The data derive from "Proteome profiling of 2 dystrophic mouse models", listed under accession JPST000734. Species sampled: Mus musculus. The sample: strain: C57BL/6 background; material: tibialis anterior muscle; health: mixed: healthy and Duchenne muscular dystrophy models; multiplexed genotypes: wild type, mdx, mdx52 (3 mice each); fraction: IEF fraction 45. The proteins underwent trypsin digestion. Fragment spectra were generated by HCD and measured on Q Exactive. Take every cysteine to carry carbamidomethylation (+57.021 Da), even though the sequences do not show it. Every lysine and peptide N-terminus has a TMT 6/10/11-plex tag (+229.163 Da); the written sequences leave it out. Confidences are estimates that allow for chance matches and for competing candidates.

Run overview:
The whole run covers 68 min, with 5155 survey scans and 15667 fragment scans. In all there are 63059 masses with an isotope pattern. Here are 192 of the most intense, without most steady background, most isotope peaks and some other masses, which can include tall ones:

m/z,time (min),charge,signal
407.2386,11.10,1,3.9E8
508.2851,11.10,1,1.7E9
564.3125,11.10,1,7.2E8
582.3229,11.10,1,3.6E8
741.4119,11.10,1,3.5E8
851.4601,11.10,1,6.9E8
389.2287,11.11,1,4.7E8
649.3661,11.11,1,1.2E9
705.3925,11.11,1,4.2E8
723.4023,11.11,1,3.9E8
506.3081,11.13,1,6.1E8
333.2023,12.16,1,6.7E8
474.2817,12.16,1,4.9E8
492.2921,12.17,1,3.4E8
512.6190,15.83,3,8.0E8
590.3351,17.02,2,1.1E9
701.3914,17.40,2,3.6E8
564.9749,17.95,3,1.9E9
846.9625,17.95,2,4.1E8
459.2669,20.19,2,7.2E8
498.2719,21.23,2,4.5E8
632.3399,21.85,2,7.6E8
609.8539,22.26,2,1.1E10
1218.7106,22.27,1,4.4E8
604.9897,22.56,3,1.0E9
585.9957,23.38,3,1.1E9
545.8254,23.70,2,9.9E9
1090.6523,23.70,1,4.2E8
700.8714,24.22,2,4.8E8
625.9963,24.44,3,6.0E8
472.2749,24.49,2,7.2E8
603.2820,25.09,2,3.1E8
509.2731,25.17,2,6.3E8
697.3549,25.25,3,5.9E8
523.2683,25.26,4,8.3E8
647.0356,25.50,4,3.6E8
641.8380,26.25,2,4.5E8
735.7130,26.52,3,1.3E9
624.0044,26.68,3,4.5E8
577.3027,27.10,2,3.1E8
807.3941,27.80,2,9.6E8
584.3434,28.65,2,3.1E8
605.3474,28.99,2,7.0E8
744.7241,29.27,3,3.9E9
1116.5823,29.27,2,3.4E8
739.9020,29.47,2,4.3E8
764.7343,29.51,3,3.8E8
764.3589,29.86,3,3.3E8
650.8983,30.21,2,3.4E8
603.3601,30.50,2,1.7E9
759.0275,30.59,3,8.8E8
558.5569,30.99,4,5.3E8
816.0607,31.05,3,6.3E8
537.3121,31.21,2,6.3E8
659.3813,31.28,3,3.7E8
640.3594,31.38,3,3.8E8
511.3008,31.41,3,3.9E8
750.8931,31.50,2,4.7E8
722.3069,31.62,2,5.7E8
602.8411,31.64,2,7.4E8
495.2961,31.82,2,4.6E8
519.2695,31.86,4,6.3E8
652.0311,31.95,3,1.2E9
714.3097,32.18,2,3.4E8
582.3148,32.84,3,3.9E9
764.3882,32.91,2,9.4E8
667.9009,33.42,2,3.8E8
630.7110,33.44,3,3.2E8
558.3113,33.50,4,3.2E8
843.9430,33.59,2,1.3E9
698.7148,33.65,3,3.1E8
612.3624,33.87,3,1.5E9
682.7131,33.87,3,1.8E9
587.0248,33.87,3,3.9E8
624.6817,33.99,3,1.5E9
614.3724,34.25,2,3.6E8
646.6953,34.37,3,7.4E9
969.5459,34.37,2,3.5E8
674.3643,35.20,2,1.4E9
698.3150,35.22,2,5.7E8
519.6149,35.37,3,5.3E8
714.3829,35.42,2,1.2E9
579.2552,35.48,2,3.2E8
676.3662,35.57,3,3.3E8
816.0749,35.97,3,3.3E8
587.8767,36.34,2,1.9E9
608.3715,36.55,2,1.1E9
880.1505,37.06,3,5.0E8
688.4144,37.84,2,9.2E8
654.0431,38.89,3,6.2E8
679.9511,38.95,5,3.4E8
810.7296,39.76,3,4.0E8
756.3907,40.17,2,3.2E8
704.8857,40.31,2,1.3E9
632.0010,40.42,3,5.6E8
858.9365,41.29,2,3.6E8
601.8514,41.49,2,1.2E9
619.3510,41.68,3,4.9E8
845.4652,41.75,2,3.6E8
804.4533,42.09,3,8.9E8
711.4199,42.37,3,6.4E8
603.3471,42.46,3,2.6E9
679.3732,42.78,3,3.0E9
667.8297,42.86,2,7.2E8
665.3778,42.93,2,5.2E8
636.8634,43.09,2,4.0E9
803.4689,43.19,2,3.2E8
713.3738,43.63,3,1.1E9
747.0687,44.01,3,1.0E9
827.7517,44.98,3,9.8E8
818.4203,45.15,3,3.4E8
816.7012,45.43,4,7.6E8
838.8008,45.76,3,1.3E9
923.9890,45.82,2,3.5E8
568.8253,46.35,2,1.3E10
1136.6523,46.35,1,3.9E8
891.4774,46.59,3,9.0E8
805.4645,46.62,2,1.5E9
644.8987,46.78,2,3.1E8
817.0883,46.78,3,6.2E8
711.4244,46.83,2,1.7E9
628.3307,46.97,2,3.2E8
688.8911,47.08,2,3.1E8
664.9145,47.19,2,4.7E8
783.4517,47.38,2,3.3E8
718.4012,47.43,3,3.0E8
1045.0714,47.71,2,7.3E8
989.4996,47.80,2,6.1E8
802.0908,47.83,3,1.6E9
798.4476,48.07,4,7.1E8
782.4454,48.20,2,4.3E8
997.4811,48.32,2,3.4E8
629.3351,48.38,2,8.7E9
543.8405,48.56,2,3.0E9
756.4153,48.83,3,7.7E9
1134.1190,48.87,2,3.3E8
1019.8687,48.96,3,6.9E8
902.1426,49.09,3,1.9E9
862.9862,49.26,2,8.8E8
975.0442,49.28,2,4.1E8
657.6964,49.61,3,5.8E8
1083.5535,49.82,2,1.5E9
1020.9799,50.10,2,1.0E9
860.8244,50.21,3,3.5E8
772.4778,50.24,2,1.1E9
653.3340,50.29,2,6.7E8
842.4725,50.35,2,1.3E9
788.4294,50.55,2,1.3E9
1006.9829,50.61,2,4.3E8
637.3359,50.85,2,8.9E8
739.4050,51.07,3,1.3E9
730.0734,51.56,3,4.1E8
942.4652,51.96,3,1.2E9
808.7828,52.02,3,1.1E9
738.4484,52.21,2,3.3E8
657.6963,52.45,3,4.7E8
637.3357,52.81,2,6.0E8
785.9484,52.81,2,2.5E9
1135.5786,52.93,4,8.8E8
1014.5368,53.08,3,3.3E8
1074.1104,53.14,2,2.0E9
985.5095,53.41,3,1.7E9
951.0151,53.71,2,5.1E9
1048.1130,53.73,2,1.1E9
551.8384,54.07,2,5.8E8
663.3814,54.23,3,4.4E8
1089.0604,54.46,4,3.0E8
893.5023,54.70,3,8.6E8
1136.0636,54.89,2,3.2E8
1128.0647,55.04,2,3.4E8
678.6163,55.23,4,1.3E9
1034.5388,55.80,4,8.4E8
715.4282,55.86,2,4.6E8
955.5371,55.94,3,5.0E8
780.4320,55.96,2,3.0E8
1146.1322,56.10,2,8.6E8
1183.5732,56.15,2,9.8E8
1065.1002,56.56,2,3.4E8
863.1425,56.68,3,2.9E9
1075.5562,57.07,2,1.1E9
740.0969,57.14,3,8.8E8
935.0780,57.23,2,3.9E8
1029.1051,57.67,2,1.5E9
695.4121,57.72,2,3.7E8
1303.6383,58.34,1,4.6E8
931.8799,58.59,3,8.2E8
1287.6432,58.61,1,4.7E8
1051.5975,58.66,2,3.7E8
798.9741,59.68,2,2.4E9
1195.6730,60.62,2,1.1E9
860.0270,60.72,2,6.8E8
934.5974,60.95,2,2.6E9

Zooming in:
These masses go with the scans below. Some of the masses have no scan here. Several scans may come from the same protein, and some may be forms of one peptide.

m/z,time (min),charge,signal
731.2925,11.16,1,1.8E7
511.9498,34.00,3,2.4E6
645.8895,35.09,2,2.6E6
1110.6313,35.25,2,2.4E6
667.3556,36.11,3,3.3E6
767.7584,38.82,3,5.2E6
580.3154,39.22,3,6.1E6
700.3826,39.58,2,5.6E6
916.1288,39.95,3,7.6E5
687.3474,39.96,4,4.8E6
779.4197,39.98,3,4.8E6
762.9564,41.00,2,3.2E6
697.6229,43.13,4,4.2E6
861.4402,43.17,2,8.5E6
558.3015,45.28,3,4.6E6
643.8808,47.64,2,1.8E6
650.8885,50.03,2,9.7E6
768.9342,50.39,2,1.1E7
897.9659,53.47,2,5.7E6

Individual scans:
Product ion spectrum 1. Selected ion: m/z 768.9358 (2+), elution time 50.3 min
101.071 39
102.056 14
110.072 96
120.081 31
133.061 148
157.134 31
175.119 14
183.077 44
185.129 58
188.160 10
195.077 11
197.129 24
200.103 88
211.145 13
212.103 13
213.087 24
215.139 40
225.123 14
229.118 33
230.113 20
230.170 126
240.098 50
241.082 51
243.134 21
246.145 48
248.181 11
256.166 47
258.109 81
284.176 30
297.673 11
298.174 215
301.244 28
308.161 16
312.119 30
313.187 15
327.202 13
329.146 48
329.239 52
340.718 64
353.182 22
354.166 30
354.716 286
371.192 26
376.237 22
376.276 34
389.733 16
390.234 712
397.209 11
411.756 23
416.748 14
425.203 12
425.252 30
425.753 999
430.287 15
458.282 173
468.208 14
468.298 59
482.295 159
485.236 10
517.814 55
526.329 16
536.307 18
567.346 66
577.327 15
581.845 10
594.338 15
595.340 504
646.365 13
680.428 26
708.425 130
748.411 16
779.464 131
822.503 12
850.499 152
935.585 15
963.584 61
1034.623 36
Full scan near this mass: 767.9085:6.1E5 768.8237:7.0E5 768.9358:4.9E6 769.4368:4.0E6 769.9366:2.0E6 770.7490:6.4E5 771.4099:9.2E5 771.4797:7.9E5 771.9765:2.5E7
Shortlist:
#1 VEHIAALAQELN [very strong]
Interpreted peaks: 101.07 is imm(Q), 102.06 is imm(E), 110.07 is imm(H), 133.06 is y_1, 157.13 is internal-IA-28, 185.13 is internal-IA, 200.10 is internal-AQ, 215.14 is internal-EL-28, 225.12 is internal-EL-18, 229.12 is y_2-17, 230.11 is internal-QE-28, 230.17 is whole tag, 240.10 is internal-QE-18, 243.13 is internal-EL, 246.15 is y_2, 256.17 is internal-IAA, 258.11 is internal-QE, 301.24 is a_1, 313.19 is internal-LAQ, 327.20 is internal-AALA, 329.15 is internal-AQE, 329.24 is b_1, 353.18 is internal-QEL-18, 371.19 is internal-QEL, 416.75 is b_6-18^2+, 425.75 is b_6^2+, 430.29 is a_2, 458.28 is b_2, 482.30 is b_7^2+, 485.24 is y_4-18, 517.81 is b_8^2+, 567.35 is a_3, 577.33 is b_3-18, 581.85 is b_9^2+, 595.34 is b_3, 646.37 is b_10^2+, 680.43 is a_4, 708.43 is b_4, 779.46 is b_5, 822.50 is a_6, 850.50 is b_6, 935.59 is a_7, 963.58 is b_7, 1034.62 is b_8

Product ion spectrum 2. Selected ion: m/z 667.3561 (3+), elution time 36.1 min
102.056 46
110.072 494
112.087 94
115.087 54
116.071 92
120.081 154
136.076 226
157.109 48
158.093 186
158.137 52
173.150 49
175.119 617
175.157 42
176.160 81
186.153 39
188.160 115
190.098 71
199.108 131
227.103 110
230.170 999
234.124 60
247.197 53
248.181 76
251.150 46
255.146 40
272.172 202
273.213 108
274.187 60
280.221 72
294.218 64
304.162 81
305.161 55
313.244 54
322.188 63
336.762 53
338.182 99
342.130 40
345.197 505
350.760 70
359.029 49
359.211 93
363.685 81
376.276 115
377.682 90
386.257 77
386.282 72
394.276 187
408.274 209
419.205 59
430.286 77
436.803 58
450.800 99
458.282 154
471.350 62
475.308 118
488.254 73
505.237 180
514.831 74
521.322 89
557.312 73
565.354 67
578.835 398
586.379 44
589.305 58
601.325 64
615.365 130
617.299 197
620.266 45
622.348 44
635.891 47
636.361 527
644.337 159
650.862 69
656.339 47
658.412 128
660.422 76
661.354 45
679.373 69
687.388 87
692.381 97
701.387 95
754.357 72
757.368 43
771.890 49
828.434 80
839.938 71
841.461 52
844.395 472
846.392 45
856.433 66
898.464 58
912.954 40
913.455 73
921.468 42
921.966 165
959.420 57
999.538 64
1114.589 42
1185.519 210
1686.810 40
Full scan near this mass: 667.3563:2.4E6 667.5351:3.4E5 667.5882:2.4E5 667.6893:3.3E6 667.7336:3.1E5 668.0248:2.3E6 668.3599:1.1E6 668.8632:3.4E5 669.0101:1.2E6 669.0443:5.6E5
Shortlist:
#1 DLKPEDSGTYNFR [very strong]
Interpreted peaks: 102.06 is imm(E), 112.09 is imm(R-17), 120.08 is imm(F), 136.08 is imm(Y), 157.11 is y_1-18, 158.09 is y_1-17, 175.12 is y_1, 230.17 is whole tag, 305.16 is y_2-17, 322.19 is y_2, 342.13 is internal-PED, 345.20 is b_1, 408.27 is b_3^2+, 419.21 is y_3-17, 430.29 is a_2, 458.28 is b_2, 521.32 is b_5^2+, 578.84 is b_6^2+, 622.35 is b_7^2+, 650.86 is b_8^2+, 661.35 is parent-18^3+, 692.38 is b_9-18^2+, 701.39 is b_9^2+, 757.37 is y_6, 771.89 is y_11^2+, 828.43 is y_12^2+, 839.94 is b_11^2+, 844.40 is y_7, 959.42 is y_8, 1185.52 is y_10

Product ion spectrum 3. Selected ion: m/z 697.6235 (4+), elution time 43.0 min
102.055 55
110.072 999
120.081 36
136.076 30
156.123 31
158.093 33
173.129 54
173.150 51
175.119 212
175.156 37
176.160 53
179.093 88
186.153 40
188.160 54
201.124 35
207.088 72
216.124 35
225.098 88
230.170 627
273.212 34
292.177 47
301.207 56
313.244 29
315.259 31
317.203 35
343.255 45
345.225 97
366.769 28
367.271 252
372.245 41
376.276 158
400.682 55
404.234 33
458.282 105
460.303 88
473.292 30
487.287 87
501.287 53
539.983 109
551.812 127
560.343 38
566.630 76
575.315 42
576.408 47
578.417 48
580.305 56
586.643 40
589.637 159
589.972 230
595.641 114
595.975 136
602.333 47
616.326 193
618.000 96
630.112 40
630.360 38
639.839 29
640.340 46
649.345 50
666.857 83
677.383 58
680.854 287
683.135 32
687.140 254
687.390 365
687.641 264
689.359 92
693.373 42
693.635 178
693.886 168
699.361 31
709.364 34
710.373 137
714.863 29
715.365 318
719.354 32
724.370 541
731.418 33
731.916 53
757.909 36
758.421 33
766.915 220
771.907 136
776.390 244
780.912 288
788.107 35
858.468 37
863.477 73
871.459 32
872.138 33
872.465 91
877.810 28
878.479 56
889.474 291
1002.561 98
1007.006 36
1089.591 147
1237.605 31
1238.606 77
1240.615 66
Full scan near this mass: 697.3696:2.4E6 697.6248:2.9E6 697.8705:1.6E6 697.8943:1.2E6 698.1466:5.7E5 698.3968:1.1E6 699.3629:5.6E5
Shortlist: not identified

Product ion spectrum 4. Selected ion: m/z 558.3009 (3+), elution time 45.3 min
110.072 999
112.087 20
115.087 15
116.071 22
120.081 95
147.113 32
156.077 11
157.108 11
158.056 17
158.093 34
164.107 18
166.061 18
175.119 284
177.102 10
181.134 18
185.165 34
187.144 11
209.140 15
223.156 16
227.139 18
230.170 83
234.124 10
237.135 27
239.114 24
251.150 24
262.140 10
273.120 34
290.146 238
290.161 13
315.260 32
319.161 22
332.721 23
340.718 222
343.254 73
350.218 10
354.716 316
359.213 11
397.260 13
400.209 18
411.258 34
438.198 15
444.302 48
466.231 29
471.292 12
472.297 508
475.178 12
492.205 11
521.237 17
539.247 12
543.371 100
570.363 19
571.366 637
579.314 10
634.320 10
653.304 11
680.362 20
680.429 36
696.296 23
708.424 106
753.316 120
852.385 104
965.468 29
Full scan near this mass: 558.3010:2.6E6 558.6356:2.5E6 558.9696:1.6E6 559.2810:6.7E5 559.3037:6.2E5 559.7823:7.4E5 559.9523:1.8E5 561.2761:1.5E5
Shortlist:
#1 LEVHLVGGFSDDR [very strong]
Interpreted peaks: 110.07 is imm(H), 112.09 is imm(R-17), 120.08 is imm(F), 157.11 is y_1-18, 158.09 is y_1-17, 175.12 is y_1, 209.14 is internal-VH-28, 223.16 is internal-HL-28, 230.17 is whole tag, 237.14 is internal-VH, 251.15 is internal-HL, 273.12 is y_2-17, 290.15 is y_2, 315.26 is a_1, 343.25 is b_1, 350.22 is internal-VHL, 354.72 is b_4^2+, 411.26 is b_5^2+, 444.30 is a_2, 472.30 is b_2, 475.18 is y_4-17, 492.21 is y_4, 543.37 is a_3, 571.37 is b_3, 680.43 is a_4, 696.30 is y_6, 708.42 is b_4, 753.32 is y_7, 852.39 is y_8, 965.47 is y_9

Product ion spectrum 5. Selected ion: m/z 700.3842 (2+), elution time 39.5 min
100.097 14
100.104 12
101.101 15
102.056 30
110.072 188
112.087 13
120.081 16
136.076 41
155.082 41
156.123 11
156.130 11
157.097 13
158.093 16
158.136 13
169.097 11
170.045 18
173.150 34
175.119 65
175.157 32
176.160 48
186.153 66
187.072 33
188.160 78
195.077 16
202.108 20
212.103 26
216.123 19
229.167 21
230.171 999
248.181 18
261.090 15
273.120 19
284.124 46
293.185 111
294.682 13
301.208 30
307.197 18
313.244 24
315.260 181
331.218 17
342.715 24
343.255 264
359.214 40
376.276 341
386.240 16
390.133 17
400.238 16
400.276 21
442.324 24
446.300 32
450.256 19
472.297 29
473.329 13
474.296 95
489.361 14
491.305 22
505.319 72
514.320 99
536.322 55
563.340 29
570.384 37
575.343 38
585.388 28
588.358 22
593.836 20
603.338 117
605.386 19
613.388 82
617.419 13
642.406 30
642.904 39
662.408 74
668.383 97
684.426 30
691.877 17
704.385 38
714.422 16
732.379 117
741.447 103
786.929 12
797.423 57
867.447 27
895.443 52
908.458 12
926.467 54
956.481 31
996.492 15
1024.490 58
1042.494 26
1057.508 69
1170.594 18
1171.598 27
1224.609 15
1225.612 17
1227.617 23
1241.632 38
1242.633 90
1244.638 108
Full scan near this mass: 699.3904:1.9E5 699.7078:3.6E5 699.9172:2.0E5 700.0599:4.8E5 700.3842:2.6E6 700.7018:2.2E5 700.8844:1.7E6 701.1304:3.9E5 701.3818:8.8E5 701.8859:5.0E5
Shortlist:
#1 LMEEYEK [very strong]
Interpreted peaks: 102.06 is imm(E), 136.08 is imm(Y), 230.17 is whole tag, 315.26 is a_1, 343.26 is b_1, 376.28 is y_1, 390.13 is internal-MEE, 446.30 is a_2, 474.30 is b_2, 505.32 is y_2, 575.34 is a_3, 603.34 is b_3, 668.38 is y_3, 704.39 is a_4, 732.38 is b_4, 797.42 is y_4, 867.45 is a_5, 895.44 is b_5, 908.46 is y_5-18, 926.47 is y_5, 996.49 is a_6, 1024.49 is b_6, 1057.51 is y_6

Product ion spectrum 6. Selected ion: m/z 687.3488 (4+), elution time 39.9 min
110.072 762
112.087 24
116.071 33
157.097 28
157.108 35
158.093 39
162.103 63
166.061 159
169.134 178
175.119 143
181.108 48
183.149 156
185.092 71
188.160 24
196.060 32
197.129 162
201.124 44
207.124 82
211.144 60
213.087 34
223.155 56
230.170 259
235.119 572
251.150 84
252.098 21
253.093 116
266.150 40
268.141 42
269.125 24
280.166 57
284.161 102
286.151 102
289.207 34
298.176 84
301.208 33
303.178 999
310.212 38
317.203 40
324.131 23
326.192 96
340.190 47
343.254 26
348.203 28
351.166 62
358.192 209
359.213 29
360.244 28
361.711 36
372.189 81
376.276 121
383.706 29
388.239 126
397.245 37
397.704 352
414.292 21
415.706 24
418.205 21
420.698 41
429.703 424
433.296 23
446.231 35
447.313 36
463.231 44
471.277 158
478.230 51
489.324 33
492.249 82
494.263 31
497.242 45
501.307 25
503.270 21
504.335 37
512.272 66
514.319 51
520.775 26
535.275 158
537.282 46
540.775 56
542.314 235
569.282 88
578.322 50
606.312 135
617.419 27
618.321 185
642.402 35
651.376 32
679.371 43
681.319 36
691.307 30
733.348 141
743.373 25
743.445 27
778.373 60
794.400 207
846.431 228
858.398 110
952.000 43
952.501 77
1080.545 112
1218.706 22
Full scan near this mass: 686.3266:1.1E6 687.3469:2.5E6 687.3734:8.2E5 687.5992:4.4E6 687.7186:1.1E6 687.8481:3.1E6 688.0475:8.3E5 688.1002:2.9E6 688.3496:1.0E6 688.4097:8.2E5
Shortlist:
#1 SAM[Oxidation]AHDPISPVLSDPHLDTVDQR [very strong]
Interpreted peaks: 110.07 is imm(H), 112.09 is imm(R-17), 157.10 is internal-SP-28, 157.11 is y_1-18, 158.09 is y_1-17, 169.13 is internal-PV-28, 175.12 is y_1, 183.15 is internal-PI-28, 185.09 is internal-SP, 197.13 is internal-PV, 201.12 is internal-IS, 207.12 is internal-PH-28, 211.14 is internal-PI, 213.09 is internal-DP, 223.16 is internal-HL-28, 230.17 is whole tag, 235.12 is internal-PH, 251.15 is internal-HL, 253.09 is internal-HD, 266.15 is internal-SPV-18, 280.17 is internal-PIS-18, 284.16 is internal-SPV, 286.15 is y_2-17, 289.21 is a_1, 298.18 is internal-PIS, 303.18 is y_2, 310.21 is internal-PVL, 317.20 is b_1, 324.13 is internal-AHD, 348.20 is internal-PHL, 360.24 is a_2, 372.19 is b_5^2+, 388.24 is b_2, 397.25 is internal-ISPV, 418.21 is y_3, 420.70 is b_6-18^2+, 429.70 is b_6^2+, 463.23 is internal-HDPI, 471.28 is b_3-64, 478.23 is b_7^2+, 492.25 is y_8^2+, 512.27 is internal-PVLSD, 535.28 is b_3, 540.78 is y_9^2+, 542.31 is b_4-64, 569.28 is b_9-18^2+, 606.31 is b_4, 618.32 is y_5, 679.37 is b_5-64, 733.35 is y_6, 743.37 is b_5, 794.40 is b_6-64, 846.43 is y_7, 858.40 is b_6, 1080.55 is y_9

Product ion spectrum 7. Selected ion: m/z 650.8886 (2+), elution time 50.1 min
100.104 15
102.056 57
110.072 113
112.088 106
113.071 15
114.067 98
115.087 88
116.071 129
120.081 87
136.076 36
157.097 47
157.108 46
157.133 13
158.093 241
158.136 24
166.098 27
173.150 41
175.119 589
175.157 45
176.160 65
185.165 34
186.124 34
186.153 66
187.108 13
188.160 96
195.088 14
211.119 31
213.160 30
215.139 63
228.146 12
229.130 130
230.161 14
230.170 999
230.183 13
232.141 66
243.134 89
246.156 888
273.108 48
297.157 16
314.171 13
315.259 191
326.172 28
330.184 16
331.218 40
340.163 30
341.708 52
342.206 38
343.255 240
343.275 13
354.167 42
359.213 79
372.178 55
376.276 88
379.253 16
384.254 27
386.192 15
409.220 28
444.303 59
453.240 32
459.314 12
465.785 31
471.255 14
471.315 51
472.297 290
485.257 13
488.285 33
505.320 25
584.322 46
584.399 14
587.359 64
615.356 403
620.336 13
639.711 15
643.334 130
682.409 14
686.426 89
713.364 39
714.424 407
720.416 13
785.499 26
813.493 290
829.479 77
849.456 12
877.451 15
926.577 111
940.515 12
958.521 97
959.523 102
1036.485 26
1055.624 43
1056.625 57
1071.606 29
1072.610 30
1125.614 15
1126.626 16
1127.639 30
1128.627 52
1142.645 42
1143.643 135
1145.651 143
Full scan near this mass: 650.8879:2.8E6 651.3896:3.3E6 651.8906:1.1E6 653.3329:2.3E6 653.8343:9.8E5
Shortlist:
#1 IEE[Methyl]VVLEAR [strong]
Interpreted peaks: 102.06 is imm(E), 112.09 is imm(R-17), 157.11 is y_1-18, 158.09 is y_1-17, 175.12 is y_1, 185.17 is internal-VL-28, 213.16 is internal-VL, 215.14 is internal-E[Methyl]V-28, 228.15 is y_2-18, 229.13 is y_2-17, 230.17 is whole tag, 243.13 is internal-E[Methyl]V, 246.16 is y_2, 273.11 is internal-EE[Methyl], 314.17 is internal-LEA, 315.26 is a_1, 342.21 is internal-E[Methyl]VV, 343.26 is b_1, 354.17 is internal-EE[Methyl]V-18, 372.18 is internal-EE[Methyl]V, 444.30 is a_2, 471.26 is y_4-17, 472.30 is b_2, 488.29 is y_4, 615.36 is b_3, 686.43 is y_6, 714.42 is b_4, 785.50 is a_5, 813.49 is b_5, 829.48 is y_7, 926.58 is b_6, 940.52 is y_8-18, 958.52 is y_8, 959.52 is y_8 isotope, 1055.62 is b_7, 1056.63 is b_7 isotope

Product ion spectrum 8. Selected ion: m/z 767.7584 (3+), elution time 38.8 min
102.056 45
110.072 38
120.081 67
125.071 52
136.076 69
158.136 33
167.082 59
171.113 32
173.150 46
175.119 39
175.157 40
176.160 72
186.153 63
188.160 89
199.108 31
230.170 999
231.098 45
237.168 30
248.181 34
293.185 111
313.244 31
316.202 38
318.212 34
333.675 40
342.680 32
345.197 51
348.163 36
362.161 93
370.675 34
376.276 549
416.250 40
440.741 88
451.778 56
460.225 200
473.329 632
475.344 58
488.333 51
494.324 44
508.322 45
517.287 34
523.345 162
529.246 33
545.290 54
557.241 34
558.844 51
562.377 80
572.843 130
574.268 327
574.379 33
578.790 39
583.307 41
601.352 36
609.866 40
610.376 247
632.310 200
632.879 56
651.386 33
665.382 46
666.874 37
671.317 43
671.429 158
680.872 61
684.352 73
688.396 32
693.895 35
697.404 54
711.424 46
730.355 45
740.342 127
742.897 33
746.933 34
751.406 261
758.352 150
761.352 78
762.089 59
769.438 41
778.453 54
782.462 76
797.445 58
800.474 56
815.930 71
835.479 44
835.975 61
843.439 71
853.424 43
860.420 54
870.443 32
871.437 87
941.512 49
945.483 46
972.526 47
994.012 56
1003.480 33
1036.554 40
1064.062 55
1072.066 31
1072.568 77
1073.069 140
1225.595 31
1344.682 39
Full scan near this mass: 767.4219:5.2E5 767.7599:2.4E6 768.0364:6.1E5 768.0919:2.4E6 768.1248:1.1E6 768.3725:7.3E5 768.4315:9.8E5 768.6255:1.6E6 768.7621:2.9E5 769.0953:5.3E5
Shortlist:
#1 WEKLEGQGDEPTPK [strong]
Interpreted peaks: 102.06 is imm(E), 230.17 is whole tag, 237.17 is y_2^2+, 376.28 is y_1, 416.25 is b_1, 451.78 is b_3^2+, 473.33 is y_2, 508.32 is b_4^2+, 545.29 is b_2, 572.84 is b_5^2+, 574.38 is y_3, 601.35 is b_6^2+, 665.38 is b_7^2+, 671.43 is y_4, 693.90 is b_8^2+, 742.90 is b_9-17^2+, 751.41 is b_9^2+, 762.09 is parent-17^3+, 782.46 is y_5-18, 800.47 is y_5, 815.93 is b_10^2+, 972.53 is y_7

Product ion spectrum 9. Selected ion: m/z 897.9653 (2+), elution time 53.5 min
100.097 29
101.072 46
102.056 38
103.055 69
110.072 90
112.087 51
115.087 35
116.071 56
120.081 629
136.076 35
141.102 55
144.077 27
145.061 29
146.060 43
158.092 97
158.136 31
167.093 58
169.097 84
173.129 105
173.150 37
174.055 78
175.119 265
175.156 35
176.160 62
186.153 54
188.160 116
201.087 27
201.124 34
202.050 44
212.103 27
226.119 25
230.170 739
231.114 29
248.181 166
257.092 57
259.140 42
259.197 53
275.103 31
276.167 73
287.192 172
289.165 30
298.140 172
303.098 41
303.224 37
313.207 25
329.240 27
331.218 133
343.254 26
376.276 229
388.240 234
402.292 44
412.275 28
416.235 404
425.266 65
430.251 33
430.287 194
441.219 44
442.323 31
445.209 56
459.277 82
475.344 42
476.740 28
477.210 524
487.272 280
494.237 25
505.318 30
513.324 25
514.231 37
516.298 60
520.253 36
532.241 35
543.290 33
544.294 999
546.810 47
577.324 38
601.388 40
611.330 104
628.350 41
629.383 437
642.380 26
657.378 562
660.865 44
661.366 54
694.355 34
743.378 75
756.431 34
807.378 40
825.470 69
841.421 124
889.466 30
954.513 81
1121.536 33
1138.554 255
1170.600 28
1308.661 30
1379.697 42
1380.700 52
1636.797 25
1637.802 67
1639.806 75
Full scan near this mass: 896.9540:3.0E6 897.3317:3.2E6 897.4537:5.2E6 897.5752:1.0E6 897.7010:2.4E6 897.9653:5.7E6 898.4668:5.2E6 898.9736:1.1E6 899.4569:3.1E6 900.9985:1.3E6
Shortlist:
#1 GEAGIPAEFSIW[Dioxidation]TR [strong]
Interpreted peaks: 102.06 is imm(E), 112.09 is imm(R-17), 120.08 is imm(F), 141.10 is internal-PA-28, 158.09 is y_1-17, 169.10 is internal-PA, 173.13 is internal-SI-28, 175.12 is y_1, 201.09 is internal-EA, 201.12 is internal-SI, 230.17 is whole tag, 259.14 is y_2-17, 259.20 is a_1, 276.17 is y_2, 287.19 is b_1, 298.14 is internal-PAE, 388.24 is a_2, 416.24 is b_2, 445.21 is internal-PAEF, 459.28 is a_3, 477.21 is y_3-17, 487.27 is b_3, 494.24 is y_3, 516.30 is a_4, 532.24 is internal-PAEFS, 544.29 is b_4, 629.38 is a_5, 657.38 is b_5, 694.36 is y_5, 825.47 is b_7, 841.42 is y_6, 954.51 is b_8, 1121.54 is y_9-17, 1138.55 is y_9, 1170.60 is b_10-18, 1308.66 is y_11, 1379.70 is y_12, 1380.70 is y_12 isotope

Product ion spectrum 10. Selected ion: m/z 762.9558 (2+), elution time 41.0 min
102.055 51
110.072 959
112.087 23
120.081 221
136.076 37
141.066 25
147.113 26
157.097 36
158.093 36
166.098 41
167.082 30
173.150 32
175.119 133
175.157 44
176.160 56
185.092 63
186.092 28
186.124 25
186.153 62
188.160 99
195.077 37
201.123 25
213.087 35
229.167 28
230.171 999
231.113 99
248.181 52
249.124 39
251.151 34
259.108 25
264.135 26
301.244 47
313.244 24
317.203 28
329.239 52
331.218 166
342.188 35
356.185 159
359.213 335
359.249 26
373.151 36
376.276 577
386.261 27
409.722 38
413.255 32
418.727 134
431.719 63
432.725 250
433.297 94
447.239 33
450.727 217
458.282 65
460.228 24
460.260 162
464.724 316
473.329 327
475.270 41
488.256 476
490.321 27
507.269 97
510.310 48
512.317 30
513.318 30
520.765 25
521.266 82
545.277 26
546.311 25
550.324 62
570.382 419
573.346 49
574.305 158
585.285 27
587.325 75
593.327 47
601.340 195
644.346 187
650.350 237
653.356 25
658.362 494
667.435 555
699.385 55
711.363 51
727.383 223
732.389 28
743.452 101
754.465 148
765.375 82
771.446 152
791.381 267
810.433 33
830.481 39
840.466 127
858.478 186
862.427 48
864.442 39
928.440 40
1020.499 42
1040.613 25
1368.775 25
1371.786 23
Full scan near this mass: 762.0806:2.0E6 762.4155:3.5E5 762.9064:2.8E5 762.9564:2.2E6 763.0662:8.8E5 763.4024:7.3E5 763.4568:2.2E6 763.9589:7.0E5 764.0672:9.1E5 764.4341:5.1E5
Shortlist:
#1 EELGISPPPK [very strong]
Interpreted peaks: 102.06 is imm(E), 230.17 is whole tag, 331.22 is a_1, 359.21 is b_1, 359.25 is y_1-17, 376.28 is y_1, 460.26 is a_2, 473.33 is y_2, 488.26 is b_2, 570.38 is y_3, 573.35 is a_3, 601.34 is b_3, 658.36 is b_4, 667.44 is y_4, 743.45 is a_5, 754.47 is y_5, 771.45 is b_5, 830.48 is a_6, 840.47 is b_6-18, 858.48 is b_6

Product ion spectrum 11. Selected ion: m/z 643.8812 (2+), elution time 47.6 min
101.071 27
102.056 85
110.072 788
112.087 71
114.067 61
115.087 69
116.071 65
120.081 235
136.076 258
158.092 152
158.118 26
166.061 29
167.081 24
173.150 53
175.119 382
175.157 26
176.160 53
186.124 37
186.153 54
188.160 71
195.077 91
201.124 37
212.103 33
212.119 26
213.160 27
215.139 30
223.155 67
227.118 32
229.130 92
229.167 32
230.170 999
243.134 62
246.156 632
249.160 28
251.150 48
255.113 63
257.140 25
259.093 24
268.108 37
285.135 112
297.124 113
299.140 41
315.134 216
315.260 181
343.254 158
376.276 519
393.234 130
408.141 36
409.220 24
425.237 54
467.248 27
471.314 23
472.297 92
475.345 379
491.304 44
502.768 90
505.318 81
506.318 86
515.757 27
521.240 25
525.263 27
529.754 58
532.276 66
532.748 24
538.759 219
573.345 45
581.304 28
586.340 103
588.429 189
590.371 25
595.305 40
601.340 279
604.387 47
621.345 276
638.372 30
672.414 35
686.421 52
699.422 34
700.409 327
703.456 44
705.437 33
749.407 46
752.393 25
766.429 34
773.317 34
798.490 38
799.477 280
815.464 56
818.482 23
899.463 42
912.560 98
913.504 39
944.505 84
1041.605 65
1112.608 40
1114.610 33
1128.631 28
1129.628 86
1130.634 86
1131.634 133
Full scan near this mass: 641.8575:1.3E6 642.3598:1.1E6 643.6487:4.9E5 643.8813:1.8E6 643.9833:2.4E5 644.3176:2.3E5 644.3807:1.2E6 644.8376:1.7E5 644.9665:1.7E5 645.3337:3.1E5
Against scan 7, the neutral mass is about 14.01 Da lighter. The peaks in common include that scan's b_1, b_2, y_1, y_2 and y_6. Shifted by that mass: scan 7's b_3 to 601.34, b_4 to 700.41, b_5 to 799.48, b_6 to 912.56, b_7 to 1041.61.
Shortlist:
#1 IEEVVLEAR [very strong]
Interpreted peaks: 102.06 is imm(E), 112.09 is imm(R-17), 158.09 is y_1-17, 175.12 is y_1, 229.13 is y_2-17, 230.17 is whole tag, 246.16 is y_2, 315.26 is a_1, 343.25 is b_1, 472.30 is b_2, 573.35 is a_3, 601.34 is b_3, 672.41 is a_4, 686.42 is y_6, 700.41 is b_4, 799.48 is b_5, 815.46 is y_7, 912.56 is b_6, 944.51 is y_8, 1041.61 is b_7

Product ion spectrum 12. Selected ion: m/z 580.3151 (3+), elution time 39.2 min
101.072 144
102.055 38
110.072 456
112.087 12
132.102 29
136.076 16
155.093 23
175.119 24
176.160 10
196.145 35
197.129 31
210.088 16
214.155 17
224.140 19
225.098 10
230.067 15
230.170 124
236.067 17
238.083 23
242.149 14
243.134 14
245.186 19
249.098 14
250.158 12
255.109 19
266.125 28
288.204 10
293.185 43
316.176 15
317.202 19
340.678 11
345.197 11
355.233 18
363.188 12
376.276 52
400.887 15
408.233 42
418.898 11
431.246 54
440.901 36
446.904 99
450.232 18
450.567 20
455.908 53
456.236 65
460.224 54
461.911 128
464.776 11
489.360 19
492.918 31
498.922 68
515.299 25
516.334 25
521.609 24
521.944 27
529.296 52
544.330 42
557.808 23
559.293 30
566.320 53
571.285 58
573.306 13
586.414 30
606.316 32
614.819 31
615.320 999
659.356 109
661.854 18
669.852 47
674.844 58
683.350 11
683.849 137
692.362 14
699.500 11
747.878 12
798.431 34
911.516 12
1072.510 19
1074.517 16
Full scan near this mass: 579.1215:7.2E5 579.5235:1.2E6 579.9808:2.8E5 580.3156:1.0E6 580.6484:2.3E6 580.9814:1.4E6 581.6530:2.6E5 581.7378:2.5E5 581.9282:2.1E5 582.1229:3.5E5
Shortlist:
#1 SNIDRLEGDHQLL [very strong]
Interpreted peaks: 101.07 is imm(Q), 102.06 is imm(E), 110.07 is imm(H), 112.09 is imm(R-17), 132.10 is y_1, 214.16 is internal-QL-28, 230.17 is whole tag, 242.15 is internal-QL, 243.13 is internal-LE, 245.19 is y_2, 266.13 is internal-HQ, 317.20 is b_1, 355.23 is y_3-18, 408.23 is b_5^2+, 431.25 is b_2, 464.78 is b_6^2+, 516.33 is a_3, 529.30 is b_7^2+, 544.33 is b_3, 557.81 is b_8^2+, 606.32 is b_9-18^2+, 615.32 is b_9^2+, 659.36 is b_4, 674.84 is b_10-18^2+, 683.85 is b_10^2+, 747.88 is b_11^2+, 798.43 is b_5-17, 911.52 is b_6-17

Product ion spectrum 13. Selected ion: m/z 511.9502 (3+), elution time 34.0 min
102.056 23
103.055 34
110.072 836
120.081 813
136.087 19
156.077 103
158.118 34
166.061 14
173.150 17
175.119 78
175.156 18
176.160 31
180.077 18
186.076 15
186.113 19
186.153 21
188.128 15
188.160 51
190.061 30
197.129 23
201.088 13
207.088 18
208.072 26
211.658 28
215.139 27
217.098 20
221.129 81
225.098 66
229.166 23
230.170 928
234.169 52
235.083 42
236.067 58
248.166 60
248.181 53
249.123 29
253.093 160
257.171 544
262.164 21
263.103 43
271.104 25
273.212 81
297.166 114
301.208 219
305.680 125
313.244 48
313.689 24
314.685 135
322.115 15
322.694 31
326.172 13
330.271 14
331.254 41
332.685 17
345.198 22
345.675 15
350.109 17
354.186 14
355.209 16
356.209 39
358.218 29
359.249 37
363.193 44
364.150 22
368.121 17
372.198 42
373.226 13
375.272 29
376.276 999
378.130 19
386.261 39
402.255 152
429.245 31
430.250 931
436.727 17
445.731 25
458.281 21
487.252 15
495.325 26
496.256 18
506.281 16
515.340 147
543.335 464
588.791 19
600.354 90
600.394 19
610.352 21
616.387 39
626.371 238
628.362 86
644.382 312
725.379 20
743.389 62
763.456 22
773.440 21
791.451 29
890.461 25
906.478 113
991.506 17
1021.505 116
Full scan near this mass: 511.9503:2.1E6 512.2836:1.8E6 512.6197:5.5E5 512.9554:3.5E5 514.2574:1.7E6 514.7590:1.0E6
Shortlist:
#1 AEITFDDHK [very strong]
Interpreted peaks: 102.06 is imm(E), 110.07 is imm(H), 120.08 is imm(F), 197.13 is internal-IT-18, 215.14 is internal-IT, 221.13 is internal-TF-28, 225.10 is internal-DH-28, 230.17 is whole tag, 249.12 is internal-TF, 253.09 is internal-DH, 257.17 is y_2^2+, 263.10 is internal-FD, 273.21 is a_1, 301.21 is b_1, 305.68 is y_3-18^2+, 314.69 is y_3^2+, 359.25 is y_1-17, 363.19 is y_4-18^2+, 364.15 is internal-TFD, 368.12 is internal-DDH, 372.20 is y_4^2+, 376.28 is y_1, 378.13 is internal-FDD, 402.26 is a_2, 430.25 is b_2, 436.73 is y_5-18^2+, 445.73 is y_5^2+, 487.25 is y_6-18^2+, 495.33 is y_2-18, 496.26 is y_6^2+, 515.34 is a_3, 543.34 is b_3, 610.35 is y_3-18, 616.39 is a_4, 626.37 is b_4-18, 628.36 is y_3, 644.38 is b_4, 725.38 is y_4-18, 743.39 is y_4, 763.46 is a_5, 773.44 is b_5-18, 791.45 is b_5, 890.46 is y_5, 906.48 is b_6, 991.51 is y_6, 1021.51 is b_7

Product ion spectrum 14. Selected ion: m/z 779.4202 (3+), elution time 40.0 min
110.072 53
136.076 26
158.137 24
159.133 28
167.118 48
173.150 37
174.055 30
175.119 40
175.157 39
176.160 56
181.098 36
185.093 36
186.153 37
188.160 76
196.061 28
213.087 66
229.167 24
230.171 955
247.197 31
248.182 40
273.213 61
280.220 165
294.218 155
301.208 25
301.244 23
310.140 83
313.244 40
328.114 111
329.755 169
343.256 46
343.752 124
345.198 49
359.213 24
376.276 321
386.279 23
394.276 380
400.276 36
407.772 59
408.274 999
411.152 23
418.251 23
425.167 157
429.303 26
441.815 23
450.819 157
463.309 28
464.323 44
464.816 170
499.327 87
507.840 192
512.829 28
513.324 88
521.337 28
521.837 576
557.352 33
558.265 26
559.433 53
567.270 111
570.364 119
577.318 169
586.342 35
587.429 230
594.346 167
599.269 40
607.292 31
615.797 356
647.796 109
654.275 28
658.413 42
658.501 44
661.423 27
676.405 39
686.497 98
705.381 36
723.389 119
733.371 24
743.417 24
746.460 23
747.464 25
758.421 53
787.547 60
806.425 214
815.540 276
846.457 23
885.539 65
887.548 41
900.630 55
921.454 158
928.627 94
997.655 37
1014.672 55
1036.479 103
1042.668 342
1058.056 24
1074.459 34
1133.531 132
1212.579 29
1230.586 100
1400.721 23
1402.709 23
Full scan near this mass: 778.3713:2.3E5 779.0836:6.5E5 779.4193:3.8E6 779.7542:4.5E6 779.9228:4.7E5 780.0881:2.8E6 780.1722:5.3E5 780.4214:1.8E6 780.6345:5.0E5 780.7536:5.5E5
Shortlist:
#1 KVEINPPDDM[Oxidation]EW[Dioxidation]K [strong]
Interpreted peaks: 185.09 is internal-PD-28, 213.09 is internal-PD, 230.17 is whole tag, 294.22 is b_1^2+, 310.14 is internal-PPD, 328.11 is internal-PDD, 343.75 is b_2^2+, 376.28 is y_1, 408.27 is b_3^2+, 425.17 is internal-PPDD, 464.82 is b_4^2+, 512.83 is b_5-18^2+, 513.32 is b_5-17^2+, 521.84 is b_5^2+, 559.43 is a_1, 567.27 is y_7-64^2+, 570.36 is b_6^2+, 577.32 is y_2-17, 587.43 is b_1, 594.35 is y_2, 599.27 is y_7^2+, 615.80 is y_8-64^2+, 647.80 is y_8^2+, 658.50 is a_2, 676.41 is b_8^2+, 686.50 is b_2, 705.38 is y_3-18, 723.39 is y_3, 787.55 is a_3, 806.43 is y_4-64, 815.54 is b_3, 900.63 is a_4, 921.45 is y_5-64, 928.63 is b_4, 1014.67 is a_5, 1036.48 is y_6-64, 1042.67 is b_5, 1133.53 is y_7-64, 1230.59 is y_8-64

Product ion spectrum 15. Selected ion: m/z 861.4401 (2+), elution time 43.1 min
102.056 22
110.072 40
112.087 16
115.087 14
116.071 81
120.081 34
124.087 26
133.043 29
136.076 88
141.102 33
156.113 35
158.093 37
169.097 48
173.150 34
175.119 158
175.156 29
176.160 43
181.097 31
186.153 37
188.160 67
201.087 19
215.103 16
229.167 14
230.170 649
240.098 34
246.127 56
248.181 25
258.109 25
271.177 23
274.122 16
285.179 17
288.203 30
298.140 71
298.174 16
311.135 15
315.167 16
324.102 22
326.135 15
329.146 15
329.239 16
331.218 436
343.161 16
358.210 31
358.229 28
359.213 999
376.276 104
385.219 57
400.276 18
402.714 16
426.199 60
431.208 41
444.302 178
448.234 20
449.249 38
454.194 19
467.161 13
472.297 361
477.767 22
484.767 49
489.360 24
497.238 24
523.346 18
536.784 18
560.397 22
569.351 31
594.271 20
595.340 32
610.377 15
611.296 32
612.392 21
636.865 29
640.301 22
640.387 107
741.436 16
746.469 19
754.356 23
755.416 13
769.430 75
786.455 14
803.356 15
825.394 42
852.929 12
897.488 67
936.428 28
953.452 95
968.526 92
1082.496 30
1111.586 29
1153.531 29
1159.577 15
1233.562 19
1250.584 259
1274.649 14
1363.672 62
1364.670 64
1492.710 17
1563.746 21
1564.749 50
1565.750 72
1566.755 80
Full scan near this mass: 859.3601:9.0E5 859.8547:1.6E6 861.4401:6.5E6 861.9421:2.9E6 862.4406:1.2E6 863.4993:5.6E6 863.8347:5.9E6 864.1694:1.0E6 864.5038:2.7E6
Shortlist:
#1 ELPAEQAE[Methyl]YCIR [strong]
Interpreted peaks: 102.06 is imm(E), 112.09 is imm(R-17), 133.04 is imm(C(cam)), 136.08 is imm(Y), 141.10 is internal-PA-28, 158.09 is y_1-17, 169.10 is internal-PA, 175.12 is y_1, 201.09 is internal-AE, 215.10 is internal-AE[Methyl], 230.17 is whole tag, 240.10 is internal-EQ-18, 246.13 is internal-CI-28, 258.11 is internal-EQ, 271.18 is y_2-17, 274.12 is internal-CI, 288.20 is y_2, 298.14 is internal-PAE, 311.14 is internal-AEQ-18, 324.10 is internal-YC, 329.15 is internal-AEQ, 331.22 is a_1, 343.16 is internal-QAE[Methyl], 359.21 is b_1, 426.20 is internal-PAEQ, 431.21 is y_3-17, 444.30 is a_2, 448.23 is y_3, 467.16 is internal-E[Methyl]YC, 472.30 is b_2, 497.24 is internal-PAEQA, 569.35 is b_3, 594.27 is y_4-17, 611.30 is y_4, 612.39 is a_4, 640.39 is b_4, 741.44 is a_5, 754.36 is y_5, 769.43 is b_5, 825.39 is y_6, 852.93 is parent-17^2+, 897.49 is b_6, 936.43 is y_7-17, 953.45 is y_7, 968.53 is b_7, 1082.50 is y_8, 1111.59 is b_8, 1153.53 is y_9, 1233.56 is y_10-17, 1250.58 is y_10, 1274.65 is b_9, 1363.67 is y_11, 1364.67 is y_11 isotope

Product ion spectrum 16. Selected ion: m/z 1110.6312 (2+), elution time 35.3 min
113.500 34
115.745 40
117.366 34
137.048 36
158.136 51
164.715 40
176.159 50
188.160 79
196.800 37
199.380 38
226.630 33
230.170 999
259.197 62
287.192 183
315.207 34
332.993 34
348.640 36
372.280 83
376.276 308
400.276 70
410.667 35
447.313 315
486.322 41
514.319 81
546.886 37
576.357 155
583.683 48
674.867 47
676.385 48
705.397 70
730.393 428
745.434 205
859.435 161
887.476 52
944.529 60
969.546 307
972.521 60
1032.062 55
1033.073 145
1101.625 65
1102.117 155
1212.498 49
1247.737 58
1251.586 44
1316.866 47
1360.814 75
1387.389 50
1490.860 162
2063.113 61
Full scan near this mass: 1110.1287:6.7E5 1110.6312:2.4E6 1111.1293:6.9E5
Shortlist:
#1 GLNTDELGQKEEAK as its M+1 isotope [very strong]
Interpreted peaks: 230.17 is whole tag, 259.20 is a_1, 287.19 is b_1, 372.28 is a_2, 376.28 is y_1, 400.28 is b_2, 447.31 is y_2, 486.32 is a_3, 514.32 is b_3, 576.36 is y_3, 705.40 is y_4, 730.39 is b_5, 745.43 is y_9^2+, 859.44 is b_6, 944.53 is a_7, 972.52 is b_7, 1101.63 is parent-17^2+, 1102.12 is parent-17^2+ isotope, 1247.74 is y_7, 1360.81 is y_8

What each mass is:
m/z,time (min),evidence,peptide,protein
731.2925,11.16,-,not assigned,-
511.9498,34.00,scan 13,AEITFDDHK,Flnb
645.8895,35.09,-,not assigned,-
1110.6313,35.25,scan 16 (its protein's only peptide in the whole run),GLNTDELGQKEEAK as its M+1 isotope,Spart (rests on one peptide)
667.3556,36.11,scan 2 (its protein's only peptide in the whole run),DLKPEDSGTYNFR,Siglec1 (rests on one peptide)
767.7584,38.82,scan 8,WEKLEGQGDEPTPK,Sugt1
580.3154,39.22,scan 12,SNIDRLEGDHQLL,Actn3
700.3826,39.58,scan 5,LMEEYEK,Actn3
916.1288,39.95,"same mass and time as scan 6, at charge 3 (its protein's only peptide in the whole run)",SAM[Oxidation]AHDPISPVLSDPHLDTVDQR,Fam20b (rests on one peptide)
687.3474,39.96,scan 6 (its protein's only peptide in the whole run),SAM[Oxidation]AHDPISPVLSDPHLDTVDQR,Fam20b (rests on one peptide)
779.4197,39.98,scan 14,KVEINPPDDM[Oxidation]EW[Dioxidation]K,Sugt1
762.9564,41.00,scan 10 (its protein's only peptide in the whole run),EELGISPPPK,Coq4 (rests on one peptide)
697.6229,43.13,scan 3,not assigned,-
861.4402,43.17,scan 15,ELPAEQAE[Methyl]YCIR,Actn3
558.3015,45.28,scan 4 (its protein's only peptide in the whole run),LEVHLVGGFSDDR,Ntan1 (rests on one peptide)
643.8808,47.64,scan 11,IEEVVLEAR,Agl
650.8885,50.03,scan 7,IEE[Methyl]VVLEAR,Agl
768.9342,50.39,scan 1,VEHIAALAQELN,Actn3
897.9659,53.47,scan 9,GEAGIPAEFSIW[Dioxidation]TR,Flnb

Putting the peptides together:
- Scans 1, 5, 12 and 15: 4 peptides of Alpha-actinin-3 (Actn3, O88990). These scans cover residues 288-294, 464-475, 696-708 and 859-870 of its 900 residues.
- Scans 8 and 14: 2 peptides of Protein SGT1 homolog (Sugt1, Q9CX34). These scans cover residues 225-238 and 322-334 of its 336 residues.
- Scans 9 and 13: 2 peptides of Filamin-B (Flnb, Q80X90). These scans cover residues 2206-2219 and 2236-2244 of its 2602 residues.